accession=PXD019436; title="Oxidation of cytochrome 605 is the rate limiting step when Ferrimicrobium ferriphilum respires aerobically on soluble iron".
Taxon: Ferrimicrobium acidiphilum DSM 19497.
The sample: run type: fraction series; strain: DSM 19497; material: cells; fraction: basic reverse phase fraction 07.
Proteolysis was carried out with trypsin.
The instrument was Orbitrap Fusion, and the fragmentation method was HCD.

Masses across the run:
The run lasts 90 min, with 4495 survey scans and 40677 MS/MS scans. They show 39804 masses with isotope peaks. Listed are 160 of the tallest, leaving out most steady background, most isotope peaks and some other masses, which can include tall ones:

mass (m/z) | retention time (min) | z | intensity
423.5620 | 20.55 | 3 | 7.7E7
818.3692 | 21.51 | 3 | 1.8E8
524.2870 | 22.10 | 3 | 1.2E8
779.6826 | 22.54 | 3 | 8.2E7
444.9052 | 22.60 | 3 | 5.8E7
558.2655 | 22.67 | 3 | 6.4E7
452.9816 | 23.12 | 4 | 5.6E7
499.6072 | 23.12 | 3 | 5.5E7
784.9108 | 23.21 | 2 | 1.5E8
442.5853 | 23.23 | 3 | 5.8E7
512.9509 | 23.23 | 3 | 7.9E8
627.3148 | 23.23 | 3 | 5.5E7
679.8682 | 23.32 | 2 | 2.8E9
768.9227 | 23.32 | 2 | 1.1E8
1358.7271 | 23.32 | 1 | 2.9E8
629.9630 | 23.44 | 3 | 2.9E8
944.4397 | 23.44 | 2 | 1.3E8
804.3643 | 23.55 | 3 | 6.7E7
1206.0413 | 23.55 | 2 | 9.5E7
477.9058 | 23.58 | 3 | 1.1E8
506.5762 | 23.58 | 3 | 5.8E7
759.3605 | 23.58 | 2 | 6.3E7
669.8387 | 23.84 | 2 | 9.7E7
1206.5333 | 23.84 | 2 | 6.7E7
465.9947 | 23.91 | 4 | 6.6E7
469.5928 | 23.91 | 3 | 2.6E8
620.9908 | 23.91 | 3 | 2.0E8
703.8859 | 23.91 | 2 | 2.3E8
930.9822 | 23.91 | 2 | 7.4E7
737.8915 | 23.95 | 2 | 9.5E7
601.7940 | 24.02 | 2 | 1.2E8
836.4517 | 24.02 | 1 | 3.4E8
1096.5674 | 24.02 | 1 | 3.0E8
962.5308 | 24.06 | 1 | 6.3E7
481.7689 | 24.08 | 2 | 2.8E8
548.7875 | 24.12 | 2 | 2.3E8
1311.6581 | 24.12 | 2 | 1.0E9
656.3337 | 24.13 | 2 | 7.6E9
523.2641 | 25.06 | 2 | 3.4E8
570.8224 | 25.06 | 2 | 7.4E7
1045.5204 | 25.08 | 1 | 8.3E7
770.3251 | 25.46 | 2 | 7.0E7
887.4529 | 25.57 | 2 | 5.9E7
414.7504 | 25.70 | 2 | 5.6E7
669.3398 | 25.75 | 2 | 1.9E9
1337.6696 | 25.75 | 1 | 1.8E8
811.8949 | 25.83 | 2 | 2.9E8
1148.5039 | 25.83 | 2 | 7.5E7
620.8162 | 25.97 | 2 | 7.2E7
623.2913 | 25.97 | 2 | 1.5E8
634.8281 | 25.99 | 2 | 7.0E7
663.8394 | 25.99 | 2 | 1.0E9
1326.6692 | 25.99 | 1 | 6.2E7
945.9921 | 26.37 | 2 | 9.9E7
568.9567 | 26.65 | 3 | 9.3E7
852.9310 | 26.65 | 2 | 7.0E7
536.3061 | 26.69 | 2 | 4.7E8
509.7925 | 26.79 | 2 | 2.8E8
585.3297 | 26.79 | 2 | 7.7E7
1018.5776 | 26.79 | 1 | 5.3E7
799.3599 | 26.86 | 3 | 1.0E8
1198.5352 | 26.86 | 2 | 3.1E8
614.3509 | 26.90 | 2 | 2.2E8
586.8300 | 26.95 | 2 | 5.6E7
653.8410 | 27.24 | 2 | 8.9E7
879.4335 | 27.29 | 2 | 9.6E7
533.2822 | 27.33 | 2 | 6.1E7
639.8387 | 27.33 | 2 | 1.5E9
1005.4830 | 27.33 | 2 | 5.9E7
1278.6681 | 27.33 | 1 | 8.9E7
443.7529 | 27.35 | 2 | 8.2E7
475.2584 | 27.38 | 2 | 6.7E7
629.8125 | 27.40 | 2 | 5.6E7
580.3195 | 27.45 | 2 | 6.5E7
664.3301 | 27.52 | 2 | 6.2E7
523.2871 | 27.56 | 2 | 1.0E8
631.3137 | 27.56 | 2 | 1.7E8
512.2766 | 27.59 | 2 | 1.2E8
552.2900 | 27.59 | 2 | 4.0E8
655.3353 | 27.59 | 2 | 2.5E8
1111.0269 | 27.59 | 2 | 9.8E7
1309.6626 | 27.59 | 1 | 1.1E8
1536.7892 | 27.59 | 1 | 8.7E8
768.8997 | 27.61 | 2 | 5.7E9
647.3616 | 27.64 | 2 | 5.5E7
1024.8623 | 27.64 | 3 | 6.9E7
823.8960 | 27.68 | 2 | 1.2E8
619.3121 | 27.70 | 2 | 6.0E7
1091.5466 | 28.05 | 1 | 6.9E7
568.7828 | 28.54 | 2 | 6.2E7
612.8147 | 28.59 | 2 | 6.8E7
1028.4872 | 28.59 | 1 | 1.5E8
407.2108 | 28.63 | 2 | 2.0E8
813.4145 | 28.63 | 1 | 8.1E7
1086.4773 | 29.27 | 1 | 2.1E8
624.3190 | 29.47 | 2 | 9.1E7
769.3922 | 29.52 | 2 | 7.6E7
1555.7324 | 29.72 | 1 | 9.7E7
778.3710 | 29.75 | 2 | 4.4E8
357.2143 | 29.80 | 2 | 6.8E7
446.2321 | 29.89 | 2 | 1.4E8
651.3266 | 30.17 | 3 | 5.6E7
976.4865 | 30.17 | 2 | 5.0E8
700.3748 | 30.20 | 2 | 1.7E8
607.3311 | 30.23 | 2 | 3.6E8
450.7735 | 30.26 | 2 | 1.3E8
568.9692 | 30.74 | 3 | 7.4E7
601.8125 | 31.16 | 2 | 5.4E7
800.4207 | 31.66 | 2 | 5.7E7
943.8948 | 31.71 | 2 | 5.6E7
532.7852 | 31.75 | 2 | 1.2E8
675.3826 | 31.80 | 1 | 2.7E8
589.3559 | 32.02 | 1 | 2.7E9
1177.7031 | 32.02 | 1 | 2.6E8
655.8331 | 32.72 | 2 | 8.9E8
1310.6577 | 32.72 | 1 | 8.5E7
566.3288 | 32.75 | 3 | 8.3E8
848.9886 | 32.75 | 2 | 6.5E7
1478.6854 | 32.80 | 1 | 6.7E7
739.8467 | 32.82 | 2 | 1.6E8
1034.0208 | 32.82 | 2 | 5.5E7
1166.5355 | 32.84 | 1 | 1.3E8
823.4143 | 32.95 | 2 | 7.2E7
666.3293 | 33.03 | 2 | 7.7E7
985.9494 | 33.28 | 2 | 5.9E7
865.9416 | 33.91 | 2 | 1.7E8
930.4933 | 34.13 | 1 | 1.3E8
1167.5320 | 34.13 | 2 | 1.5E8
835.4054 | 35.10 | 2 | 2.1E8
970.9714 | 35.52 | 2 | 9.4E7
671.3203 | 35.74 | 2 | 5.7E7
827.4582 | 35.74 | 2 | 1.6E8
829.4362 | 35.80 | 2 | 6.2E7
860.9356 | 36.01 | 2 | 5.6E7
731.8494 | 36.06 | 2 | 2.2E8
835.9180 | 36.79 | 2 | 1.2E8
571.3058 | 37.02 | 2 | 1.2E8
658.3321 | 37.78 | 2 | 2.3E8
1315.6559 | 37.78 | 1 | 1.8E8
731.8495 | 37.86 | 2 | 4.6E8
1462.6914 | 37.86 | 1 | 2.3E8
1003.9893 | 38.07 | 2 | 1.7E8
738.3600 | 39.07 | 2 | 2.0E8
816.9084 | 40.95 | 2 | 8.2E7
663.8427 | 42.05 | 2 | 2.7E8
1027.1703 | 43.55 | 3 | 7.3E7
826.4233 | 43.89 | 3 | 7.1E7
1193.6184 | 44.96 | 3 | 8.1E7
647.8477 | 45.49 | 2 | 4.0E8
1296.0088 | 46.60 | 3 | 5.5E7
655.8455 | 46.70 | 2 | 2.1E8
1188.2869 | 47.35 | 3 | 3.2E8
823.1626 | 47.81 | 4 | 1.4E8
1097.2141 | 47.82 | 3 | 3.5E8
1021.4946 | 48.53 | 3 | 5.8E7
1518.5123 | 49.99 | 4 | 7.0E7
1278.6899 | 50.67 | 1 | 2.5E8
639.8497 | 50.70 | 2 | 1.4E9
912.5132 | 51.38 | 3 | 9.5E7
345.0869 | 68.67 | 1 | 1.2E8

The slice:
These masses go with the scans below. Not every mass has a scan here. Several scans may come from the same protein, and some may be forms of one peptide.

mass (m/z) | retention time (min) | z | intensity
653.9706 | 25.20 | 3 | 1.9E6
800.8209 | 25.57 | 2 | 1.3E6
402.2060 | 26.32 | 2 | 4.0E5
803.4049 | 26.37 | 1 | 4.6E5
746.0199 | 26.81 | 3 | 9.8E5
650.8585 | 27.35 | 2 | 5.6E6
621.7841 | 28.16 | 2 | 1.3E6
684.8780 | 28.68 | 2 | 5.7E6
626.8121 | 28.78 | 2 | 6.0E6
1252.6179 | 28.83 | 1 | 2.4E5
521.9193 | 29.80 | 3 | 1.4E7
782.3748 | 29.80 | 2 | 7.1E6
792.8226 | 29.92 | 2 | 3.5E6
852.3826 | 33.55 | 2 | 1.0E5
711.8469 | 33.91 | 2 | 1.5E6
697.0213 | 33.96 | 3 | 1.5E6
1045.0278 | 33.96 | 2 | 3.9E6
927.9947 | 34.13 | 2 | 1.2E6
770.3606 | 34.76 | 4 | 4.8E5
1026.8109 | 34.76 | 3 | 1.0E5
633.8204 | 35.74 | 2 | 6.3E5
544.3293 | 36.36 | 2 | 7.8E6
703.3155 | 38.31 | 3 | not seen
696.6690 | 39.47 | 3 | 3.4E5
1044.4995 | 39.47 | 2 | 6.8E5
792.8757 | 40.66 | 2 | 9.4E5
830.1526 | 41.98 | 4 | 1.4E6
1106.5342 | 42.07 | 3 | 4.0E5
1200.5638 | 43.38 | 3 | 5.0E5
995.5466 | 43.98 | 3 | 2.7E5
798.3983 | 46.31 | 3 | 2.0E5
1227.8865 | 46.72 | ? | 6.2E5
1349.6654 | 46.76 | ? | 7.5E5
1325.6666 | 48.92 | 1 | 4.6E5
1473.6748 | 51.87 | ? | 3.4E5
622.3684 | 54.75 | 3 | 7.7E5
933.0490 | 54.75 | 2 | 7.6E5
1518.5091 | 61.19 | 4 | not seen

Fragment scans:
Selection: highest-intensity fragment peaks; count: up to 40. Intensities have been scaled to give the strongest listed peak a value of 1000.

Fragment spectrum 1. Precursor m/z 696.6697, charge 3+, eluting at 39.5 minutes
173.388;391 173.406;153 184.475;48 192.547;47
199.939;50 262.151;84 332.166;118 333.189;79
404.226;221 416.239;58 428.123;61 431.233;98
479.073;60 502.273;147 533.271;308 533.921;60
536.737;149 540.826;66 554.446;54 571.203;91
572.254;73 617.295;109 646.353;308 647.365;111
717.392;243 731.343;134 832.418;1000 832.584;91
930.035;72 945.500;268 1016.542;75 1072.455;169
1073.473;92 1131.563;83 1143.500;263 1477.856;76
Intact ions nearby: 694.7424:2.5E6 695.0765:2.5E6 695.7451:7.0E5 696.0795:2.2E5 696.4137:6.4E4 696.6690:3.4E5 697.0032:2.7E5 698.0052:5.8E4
Interpretation: IAM(+15.99)VADGGPEDAIDALEAASR
Confidence in the match: 99%
Source protein: Succinate-semialdehyde dehydrogenase [NADP(+)] GabD (gabD2, A0A0D8FTL2)
Peak assignments:
* 262.151 = y2
* 332.166 = b3
* 333.189 = y3
* 404.226 = y4
* 431.233 = b4
* 502.273 = b5
* 533.271 = y5
* 617.295 = b6
* 646.353 = y6
* 717.392 = y7
* 731.343 = b8
* 832.418 = y8
* 945.500 = y9
* 1016.542 = y10
* 1072.455 = b11
* 1131.563 = y11
* 1143.500 = b12

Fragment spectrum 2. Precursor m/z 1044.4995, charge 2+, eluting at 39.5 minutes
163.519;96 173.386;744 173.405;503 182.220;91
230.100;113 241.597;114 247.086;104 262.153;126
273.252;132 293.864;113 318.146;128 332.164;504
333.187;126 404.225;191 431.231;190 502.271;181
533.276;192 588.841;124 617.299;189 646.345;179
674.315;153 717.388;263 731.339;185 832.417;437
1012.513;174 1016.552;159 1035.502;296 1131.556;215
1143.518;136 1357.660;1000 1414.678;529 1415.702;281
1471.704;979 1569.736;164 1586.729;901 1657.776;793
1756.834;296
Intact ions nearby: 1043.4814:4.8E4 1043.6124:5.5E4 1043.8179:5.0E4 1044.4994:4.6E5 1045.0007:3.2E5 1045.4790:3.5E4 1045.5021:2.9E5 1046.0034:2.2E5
Same neutral mass as scan 1, at another charge and at about the same time. Shared peaks include that scan's y3, y4, y5, y6, y7, y8, y10 and y11.
Interpretation: IAM(+15.99)VADGGPEDAIDALEAASR
Confidence in the match: 99%
Source protein: Succinate-semialdehyde dehydrogenase [NADP(+)] GabD (gabD2, A0A0D8FTL2)
Peak assignments:
* 262.153 = y2
* 318.146 = int AM(+15.99)V
* 332.164 = b3
* 333.187 = y3
* 404.225 = y4
* 431.231 = b4
* 502.271 = b5
* 533.276 = y5
* 617.299 = b6
* 646.345 = y6
* 674.315 = b7
* 717.388 = y7
* 731.339 = b8
* 832.417 = y8
* 1016.552 = y10
* 1035.502 = parent-H2O^2+
* 1131.556 = y11
* 1143.518 = b12
* 1357.660 = y13
* 1414.678 = y14
* 1471.704 = y15
* 1586.729 = y16
* 1657.776 = y17
* 1756.834 = y18

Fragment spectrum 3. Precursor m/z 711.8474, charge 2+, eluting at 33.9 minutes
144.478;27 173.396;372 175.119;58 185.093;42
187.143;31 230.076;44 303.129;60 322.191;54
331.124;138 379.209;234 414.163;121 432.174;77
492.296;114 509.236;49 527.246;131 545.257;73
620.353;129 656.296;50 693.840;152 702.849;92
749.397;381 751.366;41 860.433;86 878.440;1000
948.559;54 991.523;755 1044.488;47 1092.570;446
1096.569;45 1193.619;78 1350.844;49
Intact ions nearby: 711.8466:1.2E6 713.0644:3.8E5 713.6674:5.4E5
Interpretation: GGDTTLQ(+0.98)EQLGFR
Confidence in the match: 99%
Source protein: dTDP-glucose 4,6-dehydratase (rfbB, A0A0D8FUD2)
Peak assignments:
* 175.119 = y1
* 230.076 = b3
* 303.129 = a4
* 322.191 = y2
* 331.124 = b4
* 379.209 = y3
* 414.163 = b5-H2O
* 432.174 = b5
* 492.296 = y4
* 527.246 = b6-H2O
* 545.257 = b6
* 620.353 = y5
* 656.296 = b7-H2O
* 702.849 = parent-H2O^2+
* 749.397 = y6
* 860.433 = y7-H2O
* 878.440 = y7
* 991.523 = y8
* 1044.488 = b10
* 1092.570 = y9
* 1193.619 = y10

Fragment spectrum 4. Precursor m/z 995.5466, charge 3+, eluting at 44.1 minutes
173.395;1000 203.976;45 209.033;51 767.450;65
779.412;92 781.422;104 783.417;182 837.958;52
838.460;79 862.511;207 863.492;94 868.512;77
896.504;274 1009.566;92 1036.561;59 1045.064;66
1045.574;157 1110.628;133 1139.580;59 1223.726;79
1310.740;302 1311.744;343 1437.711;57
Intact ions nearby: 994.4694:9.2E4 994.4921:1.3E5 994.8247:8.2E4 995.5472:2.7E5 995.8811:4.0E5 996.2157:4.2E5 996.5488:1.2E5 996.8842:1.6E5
Interpretation: IHFNTAVLPSGPVNNISLTFPVAYAITK
Confidence in the match: 90%
Source protein: Multiple sugar-binding protein (msmE, A0A0D8FU92)
Peak assignments:
* 781.422 = b15^2+
* 783.417 = b7
* 837.958 = b16^2+
* 838.460 = b16^2+ isotope
* 862.511 = y8
* 868.512 = a8
* 896.504 = b8
* 1009.566 = y9
* 1036.561 = y20-NH3^2+
* 1045.064 = y20^2+
* 1045.574 = y20^2+ isotope
* 1110.628 = y10
* 1223.726 = y11
* 1310.740 = y12
* 1311.744 = y12 isotope

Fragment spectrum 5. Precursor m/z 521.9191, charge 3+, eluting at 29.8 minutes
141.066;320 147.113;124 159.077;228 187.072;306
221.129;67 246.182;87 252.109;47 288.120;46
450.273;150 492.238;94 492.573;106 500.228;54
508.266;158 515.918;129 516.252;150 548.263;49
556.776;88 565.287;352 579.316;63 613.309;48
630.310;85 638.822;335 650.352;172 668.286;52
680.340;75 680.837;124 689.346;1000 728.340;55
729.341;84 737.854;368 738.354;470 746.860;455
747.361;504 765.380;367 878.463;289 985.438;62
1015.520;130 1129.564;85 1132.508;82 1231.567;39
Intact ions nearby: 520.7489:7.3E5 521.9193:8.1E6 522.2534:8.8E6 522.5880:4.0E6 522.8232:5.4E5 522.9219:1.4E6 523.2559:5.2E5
Interpretation: ADTFNHLDAEGFVK
Confidence in the match: 99%
Source protein: Argininosuccinate synthase (argG, A0A0D8FSV4)
Peak assignments:
* 147.113 = y1
* 159.077 = a2
* 187.072 = b2
* 246.182 = y2
* 252.109 = int NH
* 288.120 = b3
* 450.273 = y4
* 500.228 = int TFNH
* 508.266 = y9^2+
* 515.918 = parent-H2O^3+
* 516.252 = parent-H2O^3+ isotope
* 556.776 = y10-NH3^2+
* 565.287 = y10^2+
* 579.316 = y5
* 630.310 = y11-NH3^2+
* 638.822 = y11^2+
* 650.352 = y6
* 668.286 = b6-H2O
* 680.340 = y12-H2O^2+
* 680.837 = y12-NH3^2+
* 689.346 = y12^2+
* 737.854 = y13-H2O^2+
* 738.354 = y13-H2O^2+ isotope
* 746.860 = y13^2+
* 747.361 = y13^2+ isotope
* 765.380 = y7
* 878.463 = y8
* 985.438 = b9
* 1015.520 = y9
* 1129.564 = y10

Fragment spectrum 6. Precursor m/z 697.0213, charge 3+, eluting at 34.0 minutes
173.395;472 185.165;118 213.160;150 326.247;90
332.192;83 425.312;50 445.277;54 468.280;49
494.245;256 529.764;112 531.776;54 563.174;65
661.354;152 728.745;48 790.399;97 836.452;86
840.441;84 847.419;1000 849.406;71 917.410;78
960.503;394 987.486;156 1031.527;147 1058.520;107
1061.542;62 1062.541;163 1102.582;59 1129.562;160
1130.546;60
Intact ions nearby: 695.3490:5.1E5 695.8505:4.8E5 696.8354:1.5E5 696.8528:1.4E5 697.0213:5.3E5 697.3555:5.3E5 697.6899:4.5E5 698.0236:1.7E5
Interpretation: VILVNDADM(+15.99)AALGESELGAGK
Confidence in the match: 99%
Source protein: Glucokinase (glkA, A0A0D8FYT2)
Peak assignments:
* 185.165 = a2
* 213.160 = b2
* 326.247 = b3
* 332.192 = y4
* 425.312 = b4
* 445.277 = y5
* 661.354 = y7
* 790.399 = y8
* 840.441 = b8
* 847.419 = y9
* 960.503 = y10
* 987.486 = b9
* 1031.527 = y11
* 1058.520 = b10
* 1102.582 = y12
* 1129.562 = b11

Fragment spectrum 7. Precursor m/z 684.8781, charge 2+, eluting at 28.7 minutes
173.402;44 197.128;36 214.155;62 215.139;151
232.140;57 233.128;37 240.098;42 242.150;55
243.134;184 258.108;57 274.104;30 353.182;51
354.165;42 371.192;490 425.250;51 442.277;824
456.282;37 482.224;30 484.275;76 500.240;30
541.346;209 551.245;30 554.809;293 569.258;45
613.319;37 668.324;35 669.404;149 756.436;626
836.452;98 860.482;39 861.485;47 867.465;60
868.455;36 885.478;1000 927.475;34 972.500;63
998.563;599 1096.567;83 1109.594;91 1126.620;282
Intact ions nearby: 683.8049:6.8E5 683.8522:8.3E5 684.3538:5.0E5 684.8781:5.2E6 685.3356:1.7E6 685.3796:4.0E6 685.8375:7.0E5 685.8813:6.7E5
Interpretation: LEQIESQVPLGR
Confidence in the match: 99%
Source protein: 3-oxoacyl-[acyl-carrier-protein] reductase FabG1 (fabG12, A0A0D8FS18)
Peak assignments:
* 197.128 = int VP
* 214.155 = int QI-CO
* 215.139 = a2
* 232.140 = y2
* 240.098 = int EQ-H2O
* 242.150 = int QI
* 243.134 = b2
* 258.108 = int EQ
* 353.182 = b3-H2O
* 354.165 = b3-NH3
* 371.192 = b3
* 425.250 = y4-NH3
* 442.277 = y4
* 456.282 = a4
* 484.275 = b4
* 541.346 = y5
* 554.809 = y10-H2O^2+
* 613.319 = b5
* 669.404 = y6
* 756.436 = y7
* 867.465 = y8-H2O
* 868.455 = y8-NH3
* 885.478 = y8
* 927.475 = b8
* 998.563 = y9
* 1109.594 = y10-NH3
* 1126.620 = y10

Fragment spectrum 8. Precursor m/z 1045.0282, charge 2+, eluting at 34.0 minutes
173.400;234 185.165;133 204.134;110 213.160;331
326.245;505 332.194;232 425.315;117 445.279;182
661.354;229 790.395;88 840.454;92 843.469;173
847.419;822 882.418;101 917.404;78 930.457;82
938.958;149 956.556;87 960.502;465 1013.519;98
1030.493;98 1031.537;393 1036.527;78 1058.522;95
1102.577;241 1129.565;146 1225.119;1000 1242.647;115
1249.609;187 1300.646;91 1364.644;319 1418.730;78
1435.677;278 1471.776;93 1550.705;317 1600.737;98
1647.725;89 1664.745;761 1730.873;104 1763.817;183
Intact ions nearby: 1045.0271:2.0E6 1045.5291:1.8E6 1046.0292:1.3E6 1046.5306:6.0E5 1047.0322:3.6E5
The same neutral mass as scan 6, in a different charge state and at about the same time. Shared peaks include scan 6's y4, y5, y7, y8, y9, y10, y11 and y12.
Interpretation: VILVNDADM(+15.99)AALGESELGAGK
Confidence in the match: 99%
Source protein: Glucokinase (glkA, A0A0D8FYT2)
Peak assignments:
* 185.165 = a2
* 204.134 = y2
* 213.160 = b2
* 326.245 = b3
* 332.194 = y4
* 425.315 = b4
* 445.279 = y5
* 661.354 = y7
* 790.395 = y8
* 840.454 = b8
* 847.419 = y9
* 882.418 = y18^2+
* 938.958 = y19^2+
* 960.502 = y10
* 1013.519 = y11-H2O
* 1031.537 = y11
* 1036.527 = parent-NH3^2+
* 1058.522 = b10
* 1102.577 = y12
* 1129.565 = b11
* 1242.647 = b12
* 1249.609 = y13
* 1300.646 = y14-CH4SO
* 1364.644 = y14
* 1435.677 = y15
* 1550.705 = y16
* 1647.725 = y17-NH3
* 1664.745 = y17
* 1763.817 = y18

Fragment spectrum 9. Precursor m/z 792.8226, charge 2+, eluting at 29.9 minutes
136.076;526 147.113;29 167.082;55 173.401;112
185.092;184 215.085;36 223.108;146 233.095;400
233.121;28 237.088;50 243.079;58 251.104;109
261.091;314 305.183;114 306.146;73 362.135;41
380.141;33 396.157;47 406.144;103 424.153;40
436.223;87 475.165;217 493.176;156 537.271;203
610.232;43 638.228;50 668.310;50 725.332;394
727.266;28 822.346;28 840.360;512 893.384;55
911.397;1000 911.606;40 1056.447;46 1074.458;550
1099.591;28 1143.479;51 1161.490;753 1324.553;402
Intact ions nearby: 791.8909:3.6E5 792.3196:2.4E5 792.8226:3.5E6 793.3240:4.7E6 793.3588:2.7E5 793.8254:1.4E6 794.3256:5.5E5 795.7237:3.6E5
Interpretation: EMYSYADGMTMSAK
Confidence in the match: 99%
Source protein: Tyrosine phenol-lyase (tpl, A0A0D8FQH8)
Peak assignments:
* 136.076 = imm. Y
* 147.113 = y1
* 223.108 = int YS-CO
* 233.095 = a2
* 243.079 = b2-H2O
* 251.104 = int YS
* 261.091 = b2
* 305.183 = y3
* 396.157 = a3
* 406.144 = b3-H2O
* 424.153 = b3
* 436.223 = y4
* 493.176 = b4-H2O
* 537.271 = y5
* 668.310 = y6
* 725.332 = y7
* 822.346 = y8-H2O
* 840.360 = y8
* 893.384 = y9-H2O
* 911.397 = y9
* 1056.447 = y10-H2O
* 1074.458 = y10
* 1143.479 = y11-H2O
* 1161.490 = y11
* 1324.553 = y12

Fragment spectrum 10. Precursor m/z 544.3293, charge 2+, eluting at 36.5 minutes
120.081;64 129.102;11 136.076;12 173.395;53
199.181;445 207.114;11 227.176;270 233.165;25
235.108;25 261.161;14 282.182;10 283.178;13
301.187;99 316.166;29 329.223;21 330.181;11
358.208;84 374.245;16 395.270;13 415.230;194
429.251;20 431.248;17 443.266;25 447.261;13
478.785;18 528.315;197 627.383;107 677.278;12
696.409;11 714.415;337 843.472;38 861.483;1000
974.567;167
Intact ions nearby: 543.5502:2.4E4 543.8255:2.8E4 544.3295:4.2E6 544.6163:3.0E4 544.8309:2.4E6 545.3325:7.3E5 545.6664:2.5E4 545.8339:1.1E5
Interpretation: ILFSVLGGPGK
Confidence in the match: 99%
Source protein: Tyrosine phenol-lyase (tpl, A0A0D8FQH8)
Peak assignments:
* 120.081 = imm. F
* 129.102 = y1-H2O
* 199.181 = a2
* 207.114 = int FS-CO
* 227.176 = b2
* 233.165 = int LF-CO
* 235.108 = int FS
* 261.161 = int LF
* 283.178 = y3-H2O
* 301.187 = y3
* 358.208 = y4
* 374.245 = b3
* 415.230 = y5
* 431.248 = y9^2+
* 443.266 = b4-H2O
* 447.261 = int LFSV
* 478.785 = y10-H2O^2+
* 528.315 = y6
* 627.383 = y7
* 696.409 = y8-H2O
* 714.415 = y8
* 843.472 = y9-H2O
* 861.483 = y9
* 974.567 = y10

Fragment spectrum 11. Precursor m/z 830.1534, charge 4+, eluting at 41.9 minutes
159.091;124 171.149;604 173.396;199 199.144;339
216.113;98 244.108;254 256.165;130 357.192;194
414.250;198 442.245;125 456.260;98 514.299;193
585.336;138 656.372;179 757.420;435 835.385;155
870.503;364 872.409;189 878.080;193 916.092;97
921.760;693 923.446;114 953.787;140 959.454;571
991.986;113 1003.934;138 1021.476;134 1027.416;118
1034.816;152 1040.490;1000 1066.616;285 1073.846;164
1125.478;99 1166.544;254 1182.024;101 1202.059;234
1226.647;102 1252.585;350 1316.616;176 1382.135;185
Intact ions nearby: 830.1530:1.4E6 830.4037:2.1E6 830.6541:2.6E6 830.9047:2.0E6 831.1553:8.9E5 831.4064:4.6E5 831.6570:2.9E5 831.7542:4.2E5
Interpretation: VVGWLMQTASDFHGFYHDC(+57.02)PVLTAAPIER
Confidence in the match: 99%
Source protein: Arginine--tRNA ligase (argS, A0A0D8FYN6)
Peak assignments:
* 159.091 = imm. W
* 171.149 = a2
* 199.144 = b2
* 216.113 = int GW-CO
* 244.108 = int GW
* 256.165 = b3
* 357.192 = int GWL
* 414.250 = a4
* 442.245 = b4
* 456.260 = int VGWL
* 514.299 = y4
* 585.336 = y5
* 656.372 = y6
* 757.420 = y7
* 835.385 = y22^3+
* 870.503 = y8
* 878.080 = y23^3+
* 921.760 = y24^3+
* 923.446 = y16^2+
* 959.454 = y25^3+
* 991.986 = y17^2+
* 1021.476 = y26^3+
* 1040.490 = y27^3+
* 1066.616 = y10
* 1166.544 = y20^2+
* 1202.059 = y21^2+
* 1226.647 = y11
* 1252.585 = y22^2+
* 1316.616 = y23^2+
* 1382.135 = y24^2+

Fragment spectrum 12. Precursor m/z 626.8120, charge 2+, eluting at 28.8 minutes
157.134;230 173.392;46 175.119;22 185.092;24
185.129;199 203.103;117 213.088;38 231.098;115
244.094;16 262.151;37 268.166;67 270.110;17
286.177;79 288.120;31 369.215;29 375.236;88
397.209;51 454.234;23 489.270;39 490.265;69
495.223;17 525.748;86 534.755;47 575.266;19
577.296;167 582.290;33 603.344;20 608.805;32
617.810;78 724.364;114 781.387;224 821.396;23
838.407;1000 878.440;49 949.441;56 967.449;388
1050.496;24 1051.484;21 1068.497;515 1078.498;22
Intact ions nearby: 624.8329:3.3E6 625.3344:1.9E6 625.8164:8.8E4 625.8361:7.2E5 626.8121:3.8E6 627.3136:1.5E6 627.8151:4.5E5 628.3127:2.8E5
Interpretation: ALTEGGFSDLSR
Confidence in the match: 99%
Source protein: Phospho-2-dehydro-3-deoxyheptonate aldolase (aroH1, A0A0D8FY20)
Peak assignments:
* 157.134 = a2
* 175.119 = y1
* 185.129 = b2
* 203.103 = int TE-CO
* 213.088 = int TE-H2O
* 231.098 = int TE
* 244.094 = int EGG
* 262.151 = y2
* 268.166 = b3-H2O
* 270.110 = int TEG-H2O
* 286.177 = b3
* 288.120 = int TEG
* 375.236 = y3
* 397.209 = b4-H2O
* 454.234 = b5-H2O
* 490.265 = y4
* 525.748 = y10-H2O^2+
* 534.755 = y10^2+
* 577.296 = y5
* 582.290 = y11-H2O^2+
* 617.810 = parent-H2O^2+
* 724.364 = y6
* 781.387 = y7
* 838.407 = y8
* 949.441 = y9-H2O
* 967.449 = y9
* 1050.496 = y10-H2O
* 1068.497 = y10
* 1078.498 = b11

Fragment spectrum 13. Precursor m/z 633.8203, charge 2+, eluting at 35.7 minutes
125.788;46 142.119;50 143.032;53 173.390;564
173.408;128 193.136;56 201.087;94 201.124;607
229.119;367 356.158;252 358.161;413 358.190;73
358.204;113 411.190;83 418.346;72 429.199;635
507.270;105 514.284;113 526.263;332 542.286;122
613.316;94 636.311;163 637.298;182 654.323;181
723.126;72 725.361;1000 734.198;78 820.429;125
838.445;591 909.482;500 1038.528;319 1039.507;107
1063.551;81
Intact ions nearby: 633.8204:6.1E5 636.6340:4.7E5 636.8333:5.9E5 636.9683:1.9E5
Interpretation: DLEAIAQGLHEA
Confidence in the match: 99%
Source protein: Tyrosine phenol-lyase (tpl, A0A0D8FQH8)
Peak assignments:
* 201.087 = y2-H2O
* 201.124 = a2
* 229.119 = b2
* 356.158 = y3
* 358.161 = b3
* 411.190 = b4-H2O
* 429.199 = b4
* 526.263 = y5
* 542.286 = b5
* 613.316 = b6
* 636.311 = y6-H2O
* 637.298 = y6-NH3
* 654.323 = y6
* 725.361 = y7
* 820.429 = y8-H2O
* 838.445 = y8
* 909.482 = y9
* 1038.528 = y10

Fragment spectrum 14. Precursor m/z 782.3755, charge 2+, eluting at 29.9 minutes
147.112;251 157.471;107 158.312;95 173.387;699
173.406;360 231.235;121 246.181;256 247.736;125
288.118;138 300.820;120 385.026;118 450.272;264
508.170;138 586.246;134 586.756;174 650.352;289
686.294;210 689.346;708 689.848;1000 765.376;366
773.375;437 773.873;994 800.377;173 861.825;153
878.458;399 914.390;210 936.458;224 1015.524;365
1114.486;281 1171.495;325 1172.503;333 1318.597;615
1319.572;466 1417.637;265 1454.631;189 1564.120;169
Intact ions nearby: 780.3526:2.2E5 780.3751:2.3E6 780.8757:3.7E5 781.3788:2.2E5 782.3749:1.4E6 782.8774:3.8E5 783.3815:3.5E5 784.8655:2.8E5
The same neutral mass as scan 5, in a different charge state and at about the same time. Shared peaks include scan 5's y1, y2, y4, y6, y7, y8, y9 and y12^2+.
Interpretation: ADTFNHLDAEGFVK
Confidence in the match: 99%
Source protein: Argininosuccinate synthase (argG, A0A0D8FSV4)
Peak assignments:
* 147.112 = y1
* 246.181 = y2
* 288.118 = b3
* 450.272 = y4
* 586.246 = b11^2+
* 650.352 = y6
* 686.294 = b6
* 689.346 = y12^2+
* 689.848 = y12^2+ isotope
* 765.376 = y7
* 773.375 = parent-H2O^2+
* 773.873 = parent-NH3^2+
* 878.458 = y8
* 914.390 = b8
* 1015.524 = y9
* 1114.486 = b10
* 1171.495 = b11
* 1172.503 = b11 isotope
* 1417.637 = b13

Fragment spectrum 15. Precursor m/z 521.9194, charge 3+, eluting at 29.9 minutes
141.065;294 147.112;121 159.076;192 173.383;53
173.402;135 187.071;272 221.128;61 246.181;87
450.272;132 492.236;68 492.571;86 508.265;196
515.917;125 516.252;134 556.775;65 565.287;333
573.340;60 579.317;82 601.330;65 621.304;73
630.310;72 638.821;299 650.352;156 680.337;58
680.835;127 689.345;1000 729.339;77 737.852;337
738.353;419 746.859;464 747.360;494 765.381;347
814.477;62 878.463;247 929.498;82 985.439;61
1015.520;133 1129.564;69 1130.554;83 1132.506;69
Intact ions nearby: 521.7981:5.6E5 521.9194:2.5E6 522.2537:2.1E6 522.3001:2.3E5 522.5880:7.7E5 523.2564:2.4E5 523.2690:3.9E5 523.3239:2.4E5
Same neutral mass as scan 14, in a different charge state and at about the same time. The peaks in common include scan 14's y1, y2, y4, y6, y7, y8, y9 and y12^2+.
Interpretation: ADTFNHLDAEGFVK
Confidence in the match: 99%
Source protein: Argininosuccinate synthase (argG, A0A0D8FSV4)
Peak assignments:
* 147.112 = y1
* 159.076 = a2
* 187.071 = b2
* 246.181 = y2
* 450.272 = y4
* 508.265 = y9^2+
* 515.917 = parent-H2O^3+
* 516.252 = parent-H2O^3+ isotope
* 556.775 = y10-NH3^2+
* 565.287 = y10^2+
* 579.317 = y5
* 630.310 = y11-NH3^2+
* 638.821 = y11^2+
* 650.352 = y6
* 680.337 = y12-H2O^2+
* 680.835 = y12-NH3^2+
* 689.345 = y12^2+
* 737.852 = y13-H2O^2+
* 738.353 = y13-H2O^2+ isotope
* 746.859 = y13^2+
* 747.360 = y13^2+ isotope
* 765.381 = y7
* 878.463 = y8
* 985.439 = b9
* 1015.520 = y9
* 1129.564 = y10

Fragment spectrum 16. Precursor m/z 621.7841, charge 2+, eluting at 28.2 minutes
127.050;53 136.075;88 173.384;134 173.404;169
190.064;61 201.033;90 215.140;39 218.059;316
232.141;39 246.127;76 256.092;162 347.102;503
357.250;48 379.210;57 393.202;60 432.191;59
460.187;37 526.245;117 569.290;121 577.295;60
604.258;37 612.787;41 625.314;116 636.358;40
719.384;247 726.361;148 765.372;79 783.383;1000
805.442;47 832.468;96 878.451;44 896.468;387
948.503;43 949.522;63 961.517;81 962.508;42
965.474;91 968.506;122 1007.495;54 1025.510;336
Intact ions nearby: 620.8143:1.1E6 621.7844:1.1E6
Interpretation: GC(+57.02)EIGTVM(+15.99)FGR
Confidence in the match: 99%
Source protein: Tyrosine phenol-lyase (tpl, A0A0D8FQH8)
Peak assignments:
* 190.064 = a2
* 218.059 = b2
* 232.141 = y2
* 347.102 = b3
* 379.210 = y3
* 432.191 = a4
* 460.187 = b4
* 526.245 = y4
* 625.314 = y5
* 719.384 = y7-CH4SO
* 726.361 = y6
* 765.372 = y7-H2O
* 783.383 = y7
* 832.468 = y8-CH4SO
* 878.451 = y8-H2O
* 896.468 = y8
* 961.517 = y9-CH4SO
* 1007.495 = y9-H2O
* 1025.510 = y9

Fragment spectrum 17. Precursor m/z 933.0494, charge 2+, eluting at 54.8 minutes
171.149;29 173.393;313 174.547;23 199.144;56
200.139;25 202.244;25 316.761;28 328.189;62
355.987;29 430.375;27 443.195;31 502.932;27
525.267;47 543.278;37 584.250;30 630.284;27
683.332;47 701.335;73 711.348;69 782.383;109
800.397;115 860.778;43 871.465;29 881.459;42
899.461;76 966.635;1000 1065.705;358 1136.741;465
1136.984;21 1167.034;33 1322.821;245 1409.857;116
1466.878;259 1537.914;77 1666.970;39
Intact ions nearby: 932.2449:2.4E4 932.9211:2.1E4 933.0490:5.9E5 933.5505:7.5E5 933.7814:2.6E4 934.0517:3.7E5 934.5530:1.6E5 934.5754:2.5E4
Interpretation: VVEAGSWAVPIILELIR
Confidence in the match: 99%
Source protein: Arginine--tRNA ligase (argS, A0A0D8FYN6)
Peak assignments:
* 171.149 = a2
* 199.144 = b2
* 328.189 = b3
* 525.267 = b6-H2O
* 543.278 = b6
* 711.348 = b7-H2O
* 782.383 = b8-H2O
* 800.397 = b8
* 871.465 = a9
* 881.459 = b9-H2O
* 899.461 = b9
* 966.635 = y8
* 1065.705 = y9
* 1136.741 = y10
* 1322.821 = y11
* 1409.857 = y12
* 1466.878 = y13
* 1537.914 = y14
* 1666.970 = y15

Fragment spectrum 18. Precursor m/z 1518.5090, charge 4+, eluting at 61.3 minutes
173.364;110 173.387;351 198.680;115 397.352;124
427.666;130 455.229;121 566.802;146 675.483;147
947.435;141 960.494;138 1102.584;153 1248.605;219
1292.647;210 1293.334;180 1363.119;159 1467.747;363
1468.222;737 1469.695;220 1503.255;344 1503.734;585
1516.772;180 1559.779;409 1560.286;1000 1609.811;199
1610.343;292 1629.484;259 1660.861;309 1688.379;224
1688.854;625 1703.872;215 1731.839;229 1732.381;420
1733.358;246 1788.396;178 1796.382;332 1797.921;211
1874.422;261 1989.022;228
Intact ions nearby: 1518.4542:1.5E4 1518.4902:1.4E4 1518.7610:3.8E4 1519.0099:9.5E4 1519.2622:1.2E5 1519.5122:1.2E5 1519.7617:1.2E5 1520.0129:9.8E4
Interpretation: none found

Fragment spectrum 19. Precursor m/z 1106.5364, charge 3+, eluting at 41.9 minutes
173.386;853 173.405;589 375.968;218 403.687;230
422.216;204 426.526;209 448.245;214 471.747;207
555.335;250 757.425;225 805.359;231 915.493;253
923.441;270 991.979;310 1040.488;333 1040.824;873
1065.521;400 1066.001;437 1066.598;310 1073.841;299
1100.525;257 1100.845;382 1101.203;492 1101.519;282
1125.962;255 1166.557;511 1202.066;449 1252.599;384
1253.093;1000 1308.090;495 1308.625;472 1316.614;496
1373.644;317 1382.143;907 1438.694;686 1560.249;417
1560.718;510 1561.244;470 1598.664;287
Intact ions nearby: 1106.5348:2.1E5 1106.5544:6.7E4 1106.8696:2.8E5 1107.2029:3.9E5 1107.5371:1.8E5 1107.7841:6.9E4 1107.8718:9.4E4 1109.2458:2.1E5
Same neutral mass as scan 11, in a different charge state and at about the same time. Recurring here: scan 11's y16^2+, y17^2+, y20^2+, y21^2+, y22^2+, y23^2+, y24^2+ and y27^3+.
Interpretation: VVGWLMQTASDFHGFYHDC(+57.02)PVLTAAPIER
Confidence in the match: 90%
Source protein: Arginine--tRNA ligase (argS, A0A0D8FYN6)
Peak assignments:
* 555.335 = b5
* 757.425 = y7
* 915.493 = b8
* 923.441 = y16^2+
* 991.979 = y17^2+
* 1040.488 = y27^3+
* 1040.824 = y27^3+ isotope
* 1065.521 = y18^2+
* 1100.525 = parent-H2O^3+
* 1100.845 = parent-NH3^3+
* 1166.557 = y20^2+
* 1202.066 = y21^2+
* 1252.599 = y22^2+
* 1253.093 = y22^2+ isotope
* 1308.090 = y23-NH3^2+
* 1316.614 = y23^2+
* 1373.644 = y24-NH3^2+
* 1382.143 = y24^2+
* 1438.694 = y25^2+
* 1560.249 = y27^2+

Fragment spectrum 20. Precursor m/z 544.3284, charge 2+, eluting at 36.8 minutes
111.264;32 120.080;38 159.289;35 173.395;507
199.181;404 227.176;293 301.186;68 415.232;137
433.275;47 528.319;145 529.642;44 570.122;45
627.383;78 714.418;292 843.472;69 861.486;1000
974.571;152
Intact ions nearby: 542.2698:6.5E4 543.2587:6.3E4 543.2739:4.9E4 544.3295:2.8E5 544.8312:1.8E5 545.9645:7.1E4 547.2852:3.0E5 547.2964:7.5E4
The same precursor as scan 10 and at about the same time. Recurring here: that scan's b2, y3, y5, y6, y7, y8, y9 and y10.
Interpretation: ILFSVLGGPGK
Confidence in the match: 99%
Source protein: Tyrosine phenol-lyase (tpl, A0A0D8FQH8)
Peak assignments:
* 120.080 = imm. F
* 199.181 = a2
* 227.176 = b2
* 301.186 = y3
* 415.232 = y5
* 528.319 = y6
* 627.383 = y7
* 714.418 = y8
* 843.472 = y9-H2O
* 861.486 = y9
* 974.571 = y10

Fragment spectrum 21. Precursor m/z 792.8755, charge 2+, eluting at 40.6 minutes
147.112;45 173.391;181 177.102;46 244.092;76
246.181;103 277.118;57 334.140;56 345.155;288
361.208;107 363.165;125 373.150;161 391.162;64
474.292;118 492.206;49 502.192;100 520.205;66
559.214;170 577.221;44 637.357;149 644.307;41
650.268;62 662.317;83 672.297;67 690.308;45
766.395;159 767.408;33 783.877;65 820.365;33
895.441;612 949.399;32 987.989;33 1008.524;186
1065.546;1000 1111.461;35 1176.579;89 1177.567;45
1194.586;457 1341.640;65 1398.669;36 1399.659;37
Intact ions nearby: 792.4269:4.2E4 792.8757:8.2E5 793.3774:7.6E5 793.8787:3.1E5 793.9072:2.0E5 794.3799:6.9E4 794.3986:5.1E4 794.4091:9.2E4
Interpretation: EGGFEGIQ(+0.98)EYLDVK
Confidence in the match: 99%
Source protein: Succinate-semialdehyde dehydrogenase [NADP(+)] GabD (gabD2, A0A0D8FTL2)
Peak assignments:
* 147.112 = y1
* 244.092 = b3
* 246.181 = y2
* 277.118 = int FE
* 334.140 = int GFE
* 361.208 = y3
* 363.165 = a4
* 373.150 = b4-H2O
* 391.162 = b4
* 474.292 = y4
* 492.206 = a5
* 502.192 = b5-H2O
* 520.205 = b5
* 559.214 = b6-H2O
* 577.221 = b6
* 637.357 = y5
* 662.317 = a7
* 672.297 = b7-H2O
* 690.308 = b7
* 766.395 = y6
* 783.877 = parent-H2O^2+
* 895.441 = y7
* 1008.524 = y8
* 1065.546 = y9
* 1111.461 = b10
* 1176.579 = y10-H2O
* 1177.567 = y10-NH3
* 1194.586 = y10
* 1398.669 = y12

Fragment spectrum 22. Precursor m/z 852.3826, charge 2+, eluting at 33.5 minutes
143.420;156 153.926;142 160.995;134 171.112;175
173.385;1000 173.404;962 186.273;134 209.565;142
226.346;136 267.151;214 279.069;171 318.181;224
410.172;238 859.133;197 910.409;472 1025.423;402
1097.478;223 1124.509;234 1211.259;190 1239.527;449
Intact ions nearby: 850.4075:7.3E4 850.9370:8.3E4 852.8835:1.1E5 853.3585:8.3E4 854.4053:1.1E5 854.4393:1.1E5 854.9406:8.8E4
Interpretation: AVFFDVDGTM(+15.99)AETER
Confidence in the match: 90%
Source protein: Phosphorylated carbohydrates phosphatase (FEAC_25140, A0A0D8FU21)
Peak assignments:
* 171.112 = b2
* 318.181 = b3
* 410.172 = int FFD
* 910.409 = y8
* 1025.423 = y9
* 1124.509 = y10
* 1239.527 = y11

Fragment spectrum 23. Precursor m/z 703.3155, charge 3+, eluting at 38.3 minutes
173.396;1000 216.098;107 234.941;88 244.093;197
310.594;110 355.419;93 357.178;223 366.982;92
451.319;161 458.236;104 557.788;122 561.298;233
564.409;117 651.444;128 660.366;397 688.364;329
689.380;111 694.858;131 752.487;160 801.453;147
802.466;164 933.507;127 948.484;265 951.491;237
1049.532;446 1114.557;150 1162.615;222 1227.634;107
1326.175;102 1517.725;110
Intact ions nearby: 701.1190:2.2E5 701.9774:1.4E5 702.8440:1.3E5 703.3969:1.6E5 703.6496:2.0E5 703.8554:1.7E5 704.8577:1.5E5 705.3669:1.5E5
Interpretation: M(+15.99)AFDAFM(+15.99)EEASSVVTGEVR
Confidence in the match: 60%
Source protein: Argininosuccinate synthase (argG, A0A0D8FSV4), if the peptide is right
Peak assignments:
* 561.298 = y5
* 660.366 = y6
* 933.507 = y9

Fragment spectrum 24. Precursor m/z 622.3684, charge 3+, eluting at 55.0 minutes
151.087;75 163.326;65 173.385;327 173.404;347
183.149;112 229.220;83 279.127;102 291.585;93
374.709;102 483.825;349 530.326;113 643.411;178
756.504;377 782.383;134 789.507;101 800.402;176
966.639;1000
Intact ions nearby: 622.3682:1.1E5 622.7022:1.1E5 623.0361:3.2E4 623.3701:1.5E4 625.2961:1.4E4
Interpretation: VVEAGSWAVPIILELIR
Confidence in the match: 90%
Source protein: Arginine--tRNA ligase (argS, A0A0D8FYN6)
Peak assignments:
* 483.825 = y8^2+
* 530.326 = y4
* 643.411 = y5
* 756.504 = y6
* 782.383 = b8-H2O
* 800.402 = b8
* 966.639 = y8

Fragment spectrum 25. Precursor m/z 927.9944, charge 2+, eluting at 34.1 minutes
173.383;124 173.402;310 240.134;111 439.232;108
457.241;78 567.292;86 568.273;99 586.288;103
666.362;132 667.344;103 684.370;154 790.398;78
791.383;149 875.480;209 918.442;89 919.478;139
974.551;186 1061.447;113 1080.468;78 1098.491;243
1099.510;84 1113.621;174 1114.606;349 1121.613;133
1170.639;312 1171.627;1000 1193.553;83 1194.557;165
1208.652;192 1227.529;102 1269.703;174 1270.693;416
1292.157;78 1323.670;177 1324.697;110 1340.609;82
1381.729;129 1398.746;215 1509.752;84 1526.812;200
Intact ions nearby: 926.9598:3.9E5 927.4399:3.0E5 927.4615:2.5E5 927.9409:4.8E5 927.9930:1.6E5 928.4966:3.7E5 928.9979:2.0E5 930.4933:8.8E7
Interpretation: GTVAGAQVGPLIDQ(+0.98)DALTK
Confidence in the match: 80%
Source protein: Succinate-semialdehyde dehydrogenase [NADP(+)] GabD (gabD2, A0A0D8FTL2), if the peptide is right
Peak assignments:
* 240.134 = b3-H2O
* 439.232 = b6-H2O
* 457.241 = b6
* 567.292 = b7-H2O
* 568.273 = b7-NH3
* 666.362 = b8-H2O
* 667.344 = b8-NH3
* 684.370 = b8
* 791.383 = y7
* 919.478 = parent-NH3^2+
* 1114.606 = y10
* 1171.627 = y11
* 1270.693 = y12
* 1381.729 = y13-NH3
* 1398.746 = y13
* 1526.812 = y15

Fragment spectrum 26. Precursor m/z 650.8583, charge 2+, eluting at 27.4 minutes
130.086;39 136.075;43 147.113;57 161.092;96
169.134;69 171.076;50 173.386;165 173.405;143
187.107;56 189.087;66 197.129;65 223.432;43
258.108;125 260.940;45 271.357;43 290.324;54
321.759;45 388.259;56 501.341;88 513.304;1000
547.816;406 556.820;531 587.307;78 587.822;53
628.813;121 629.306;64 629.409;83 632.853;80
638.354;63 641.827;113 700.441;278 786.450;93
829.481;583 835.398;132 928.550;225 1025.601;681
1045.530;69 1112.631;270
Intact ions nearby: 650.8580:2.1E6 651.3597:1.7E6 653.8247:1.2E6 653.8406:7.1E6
Interpretation: TSSPVEAQLLQK
Confidence in the match: 99%
Source protein: Multiple sugar-binding protein (msmE, A0A0D8FU92)
Peak assignments:
* 130.086 = y1-NH3
* 147.113 = y1
* 161.092 = a2
* 169.134 = int PV-CO
* 171.076 = b2-H2O
* 189.087 = b2
* 197.129 = int PV
* 258.108 = b3-H2O
* 388.259 = y3
* 501.341 = y4
* 513.304 = y9^2+
* 547.816 = y10-H2O^2+
* 556.820 = y10^2+
* 638.354 = int PVEAQL
* 700.441 = y6
* 829.481 = y7
* 928.550 = y8
* 1025.601 = y9
* 1112.631 = y10

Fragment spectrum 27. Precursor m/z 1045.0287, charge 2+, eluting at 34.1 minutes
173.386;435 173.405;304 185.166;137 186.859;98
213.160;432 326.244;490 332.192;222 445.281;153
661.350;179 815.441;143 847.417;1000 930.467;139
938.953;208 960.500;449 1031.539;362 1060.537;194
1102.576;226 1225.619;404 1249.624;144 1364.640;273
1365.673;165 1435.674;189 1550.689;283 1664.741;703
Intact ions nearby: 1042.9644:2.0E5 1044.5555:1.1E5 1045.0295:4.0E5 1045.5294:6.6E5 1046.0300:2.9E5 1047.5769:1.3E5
The same neutral mass as scan 6, at another charge and at about the same time. Shared peaks include that scan's b3, y4, y5, y7, y9, y10, y11 and y12.
Interpretation: VILVNDADM(+15.99)AALGESELGAGK
Confidence in the match: 99%
Source protein: Glucokinase (glkA, A0A0D8FYT2)
Peak assignments:
* 185.166 = a2
* 213.160 = b2
* 326.244 = b3
* 332.192 = y4
* 445.281 = y5
* 661.350 = y7
* 847.417 = y9
* 938.953 = y19^2+
* 960.500 = y10
* 1031.539 = y11
* 1102.576 = y12
* 1225.619 = b12-NH3
* 1364.640 = y14
* 1435.674 = y15
* 1550.689 = y16
* 1664.741 = y17

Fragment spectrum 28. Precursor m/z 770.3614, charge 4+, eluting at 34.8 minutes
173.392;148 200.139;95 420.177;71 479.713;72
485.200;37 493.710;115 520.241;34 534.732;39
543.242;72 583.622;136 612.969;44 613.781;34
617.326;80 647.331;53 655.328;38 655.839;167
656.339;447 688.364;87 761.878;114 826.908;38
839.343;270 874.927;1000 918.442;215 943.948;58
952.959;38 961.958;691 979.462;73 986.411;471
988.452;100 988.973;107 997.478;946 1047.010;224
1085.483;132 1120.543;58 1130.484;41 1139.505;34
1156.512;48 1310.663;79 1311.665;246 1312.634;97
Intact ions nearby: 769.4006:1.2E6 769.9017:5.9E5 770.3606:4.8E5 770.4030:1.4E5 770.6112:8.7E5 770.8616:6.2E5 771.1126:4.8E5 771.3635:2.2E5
Interpretation: AHSWNQDFVASSPEGERYESIAAEIER
Confidence in the match: 90%
Source protein: Phospho-2-dehydro-3-deoxyheptonate aldolase (aroH1, A0A0D8FY20)
Peak assignments:
* 420.177 = b7^2+
* 485.200 = b8-NH3^2+
* 493.710 = b8^2+
* 534.732 = b9-NH3^2+
* 543.242 = b9^2+
* 583.622 = y15^3+
* 617.326 = y5
* 688.364 = y6
* 761.878 = y13^2+
* 839.343 = b7
* 874.927 = y15^2+
* 918.442 = y16^2+
* 952.959 = y17-H2O^2+
* 961.958 = y17^2+
* 986.411 = b8
* 988.973 = y18-NH3^2+
* 997.478 = y18^2+
* 1047.010 = y19^2+
* 1085.483 = b9
* 1120.543 = y20^2+
* 1130.484 = b20-H2O^2+
* 1156.512 = b10

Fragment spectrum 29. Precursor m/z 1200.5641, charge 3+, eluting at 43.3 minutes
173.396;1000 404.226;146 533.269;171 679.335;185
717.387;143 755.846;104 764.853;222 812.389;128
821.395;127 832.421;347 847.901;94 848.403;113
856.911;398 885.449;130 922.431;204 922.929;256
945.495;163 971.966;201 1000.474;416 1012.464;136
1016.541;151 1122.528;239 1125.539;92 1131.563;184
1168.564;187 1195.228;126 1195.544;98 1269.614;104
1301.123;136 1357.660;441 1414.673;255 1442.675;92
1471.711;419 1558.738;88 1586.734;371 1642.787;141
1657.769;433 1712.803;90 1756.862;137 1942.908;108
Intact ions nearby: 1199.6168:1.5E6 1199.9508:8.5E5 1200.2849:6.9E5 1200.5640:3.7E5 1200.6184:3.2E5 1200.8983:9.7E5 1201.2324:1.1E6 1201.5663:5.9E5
Against scan 1, the neutral mass is about 1511.68 Da heavier. The peaks in common include scan 1's y4, y5, y7, y8, y9, y10 and y11. Shifted by that mass: scan 1's b4 to 1942.908 (b19 here).
Interpretation: SGNELRVEDPATGDSIAMVADGGPEDAIDALEAASR
Confidence in the match: 99%
Source protein: Succinate-semialdehyde dehydrogenase [NADP(+)] GabD (gabD2, A0A0D8FTL2)
Peak assignments:
* 404.226 = y4
* 533.269 = y5
* 679.335 = y13^2+
* 717.387 = y7
* 755.846 = b15-H2O^2+
* 764.853 = b15^2+
* 812.389 = b16-H2O^2+
* 821.395 = b16^2+
* 832.421 = y8
* 847.901 = b17-H2O^2+
* 848.403 = b17-NH3^2+
* 856.911 = b17^2+
* 885.449 = b8
* 922.431 = b18^2+
* 922.929 = b18^2+ isotope
* 945.495 = y9
* 971.966 = b19^2+
* 1000.474 = b9
* 1016.541 = y10
* 1131.563 = y11
* 1168.564 = b11
* 1269.614 = b12
* 1357.660 = y13
* 1414.673 = y14
* 1471.711 = y15
* 1586.734 = y16
* 1657.769 = y17
* 1712.803 = b17
* 1756.862 = y18
* 1942.908 = b19

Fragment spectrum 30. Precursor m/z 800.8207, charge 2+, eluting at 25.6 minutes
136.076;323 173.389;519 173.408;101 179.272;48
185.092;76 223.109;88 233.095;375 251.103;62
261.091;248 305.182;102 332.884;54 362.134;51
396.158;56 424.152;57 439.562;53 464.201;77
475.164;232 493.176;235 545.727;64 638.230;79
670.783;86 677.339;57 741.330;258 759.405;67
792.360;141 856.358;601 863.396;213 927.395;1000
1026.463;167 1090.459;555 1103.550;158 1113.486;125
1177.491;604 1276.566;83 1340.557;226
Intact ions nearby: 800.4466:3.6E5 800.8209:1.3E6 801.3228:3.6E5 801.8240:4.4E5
Compared with scan 9, the neutral mass is about 16.00 Da heavier. Recurring here: scan 9's b2, b3 and y3. Shifted by that mass: scan 9's y7 to 741.330, y8 to 856.358, y9 to 927.395, y10 to 1090.459, y11 to 1177.491.
Interpretation: EMYSYADGMTM(+15.99)SAK
Confidence in the match: 55%
Also possible: EMYSYADGM(+15.99)TMSAK - 45%
Source protein: Tyrosine phenol-lyase (tpl, A0A0D8FQH8)
Peak assignments (best match):
* 136.076 = imm. Y
* 223.109 = int YS-CO
* 233.095 = a2
* 251.103 = int YS
* 261.091 = b2
* 305.182 = y3
* 396.158 = a3
* 424.152 = b3
* 464.201 = y9^2+
* 493.176 = b4-H2O
* 670.783 = y12^2+
* 741.330 = y7
* 792.360 = y8-CH4SO
* 856.358 = y8
* 863.396 = y9-CH4SO
* 927.395 = y9
* 1026.463 = y10-CH4SO
* 1090.459 = y10
* 1113.486 = y11-CH4SO
* 1177.491 = y11
* 1340.557 = y12

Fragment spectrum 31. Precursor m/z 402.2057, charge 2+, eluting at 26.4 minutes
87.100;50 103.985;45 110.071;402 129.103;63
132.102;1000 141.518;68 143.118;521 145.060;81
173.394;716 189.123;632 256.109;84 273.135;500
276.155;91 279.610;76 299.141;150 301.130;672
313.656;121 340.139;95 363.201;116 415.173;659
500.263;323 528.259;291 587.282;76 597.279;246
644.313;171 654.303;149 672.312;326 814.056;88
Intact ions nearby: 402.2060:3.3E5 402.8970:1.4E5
Interpretation: HYGGLSGL
Confidence in the match: 99%
Source protein: 2,3-bisphosphoglycerate-dependent phosphoglycerate mutase (gpmA, A0A0D8FVC7)
Peak assignments:
* 110.071 = imm. H
* 132.102 = y1
* 145.060 = int SG
* 189.123 = y2
* 273.135 = a2
* 276.155 = y3
* 299.141 = b6-H2O^2+
* 301.130 = b2
* 340.139 = b3-H2O
* 415.173 = b4
* 500.263 = a5
* 528.259 = b5
* 597.279 = b6-H2O
* 644.313 = a7
* 654.303 = b7-H2O
* 672.312 = b7

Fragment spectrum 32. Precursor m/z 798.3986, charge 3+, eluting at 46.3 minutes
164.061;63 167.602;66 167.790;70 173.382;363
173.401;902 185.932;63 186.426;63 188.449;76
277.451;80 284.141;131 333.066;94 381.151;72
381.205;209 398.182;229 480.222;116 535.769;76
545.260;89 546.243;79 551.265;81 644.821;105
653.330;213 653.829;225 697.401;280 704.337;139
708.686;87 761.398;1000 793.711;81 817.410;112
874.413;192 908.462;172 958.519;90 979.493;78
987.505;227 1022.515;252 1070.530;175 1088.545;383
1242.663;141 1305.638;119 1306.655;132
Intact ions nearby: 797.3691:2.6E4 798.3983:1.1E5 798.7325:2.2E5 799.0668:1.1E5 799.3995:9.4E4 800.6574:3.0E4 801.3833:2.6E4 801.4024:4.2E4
Interpretation: SPVGPC(+57.02)YLITPWNFPLAM(+15.99)GTR
Confidence in the match: 90%
Source protein: Succinate-semialdehyde dehydrogenase [NADP(+)] GabD (gabD2, A0A0D8FTL2)
Peak assignments:
* 284.141 = int PW
* 381.205 = y7^2+
* 398.182 = int PWN
* 480.222 = y4
* 551.265 = y5
* 644.821 = y11-NH3^2+
* 653.330 = y11^2+
* 653.829 = y11^2+ isotope
* 697.401 = y7-CH4SO
* 761.398 = y7
* 874.413 = b8
* 908.462 = y8
* 987.505 = b9
* 1022.515 = y9
* 1070.530 = b10-H2O
* 1088.545 = b10
* 1305.638 = y11

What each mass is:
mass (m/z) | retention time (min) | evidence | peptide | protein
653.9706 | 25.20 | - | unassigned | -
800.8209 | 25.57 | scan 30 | EMYSYADGMTM(+15.99)SAK (site uncertain) | tpl
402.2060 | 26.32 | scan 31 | HYGGLSGL | gpmA
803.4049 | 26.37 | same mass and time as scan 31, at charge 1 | HYGGLSGL | gpmA
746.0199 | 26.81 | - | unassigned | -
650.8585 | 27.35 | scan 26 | TSSPVEAQLLQK | msmE
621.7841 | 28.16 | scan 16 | GC(+57.02)EIGTVM(+15.99)FGR | tpl
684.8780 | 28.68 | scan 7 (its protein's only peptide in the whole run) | LEQIESQVPLGR | fabG12 (rests on one peptide)
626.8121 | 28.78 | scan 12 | ALTEGGFSDLSR | aroH1
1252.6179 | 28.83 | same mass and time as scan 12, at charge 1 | ALTEGGFSDLSR | aroH1
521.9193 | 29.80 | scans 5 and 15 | ADTFNHLDAEGFVK | argG
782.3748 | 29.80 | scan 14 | ADTFNHLDAEGFVK | argG
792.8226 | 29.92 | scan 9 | EMYSYADGMTMSAK | tpl
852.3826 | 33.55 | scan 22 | AVFFDVDGTM(+15.99)AETER | Phosphorylated carbohydrates phosphatase (A0A0D8FU21)
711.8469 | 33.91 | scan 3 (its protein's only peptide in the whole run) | GGDTTLQ(+0.98)EQLGFR | rfbB (rests on one peptide)
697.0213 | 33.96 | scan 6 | VILVNDADM(+15.99)AALGESELGAGK | glkA
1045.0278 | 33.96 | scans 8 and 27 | VILVNDADM(+15.99)AALGESELGAGK | glkA
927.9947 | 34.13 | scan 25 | GTVAGAQVGPLIDQ(+0.98)DALTK (uncertain) | gabD2, if the peptide is right
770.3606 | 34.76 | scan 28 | AHSWNQDFVASSPEGERYESIAAEIER | aroH1
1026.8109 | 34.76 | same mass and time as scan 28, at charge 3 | AHSWNQDFVASSPEGERYESIAAEIER | aroH1
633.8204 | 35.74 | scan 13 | DLEAIAQGLHEA | tpl
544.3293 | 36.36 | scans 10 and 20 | ILFSVLGGPGK | tpl
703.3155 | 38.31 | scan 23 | M(+15.99)AFDAFM(+15.99)EEASSVVTGEVR (uncertain) | argG, if the peptide is right
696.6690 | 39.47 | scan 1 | IAM(+15.99)VADGGPEDAIDALEAASR | gabD2
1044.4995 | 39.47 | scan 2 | IAM(+15.99)VADGGPEDAIDALEAASR | gabD2
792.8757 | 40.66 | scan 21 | EGGFEGIQ(+0.98)EYLDVK | gabD2
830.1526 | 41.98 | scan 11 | VVGWLMQTASDFHGFYHDC(+57.02)PVLTAAPIER | argS
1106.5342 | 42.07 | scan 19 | VVGWLMQTASDFHGFYHDC(+57.02)PVLTAAPIER | argS
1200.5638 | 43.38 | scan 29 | SGNELRVEDPATGDSIAMVADGGPEDAIDALEAASR | gabD2
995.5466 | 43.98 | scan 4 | IHFNTAVLPSGPVNNISLTFPVAYAITK | msmE
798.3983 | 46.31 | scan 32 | SPVGPC(+57.02)YLITPWNFPLAM(+15.99)GTR | gabD2
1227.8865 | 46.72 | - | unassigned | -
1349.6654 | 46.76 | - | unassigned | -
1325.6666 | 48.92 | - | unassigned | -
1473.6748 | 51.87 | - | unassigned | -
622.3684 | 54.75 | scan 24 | VVEAGSWAVPIILELIR | argS
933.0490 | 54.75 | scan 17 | VVEAGSWAVPIILELIR | argS
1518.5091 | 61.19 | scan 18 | unassigned | -

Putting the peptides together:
- Scans 1, 2, 21, 29 and 32: 4 peptides of Succinate-semialdehyde dehydrogenase [NADP(+)] GabD (gabD2, A0A0D8FTL2). These scans cover residues 29-64, 150-170 and 469-482 of its 489 residues. Scan 25 may belong here too.
- Scans 4 and 26: 2 peptides of Multiple sugar-binding protein (msmE, A0A0D8FU92). These scans cover residues 9-20 and 253-280 of its 389 residues.
- Scans 9, 10, 13, 16, 20 and 30: 4 peptides of Tyrosine phenol-lyase (tpl, A0A0D8FQH8). These scans cover residues 107-117, 244-257, 299-310 and 379-389 of its 459 residues.
- Scans 11, 17, 19 and 24: 2 peptides of Arginine--tRNA ligase (argS, A0A0D8FYN6). These scans cover residues 213-229 and 483-511 of its 540 residues.
- Scans 12 and 28: 2 peptides of Phospho-2-dehydro-3-deoxyheptonate aldolase (aroH1, A0A0D8FY20). These scans cover residues 170-208 of its 447 residues.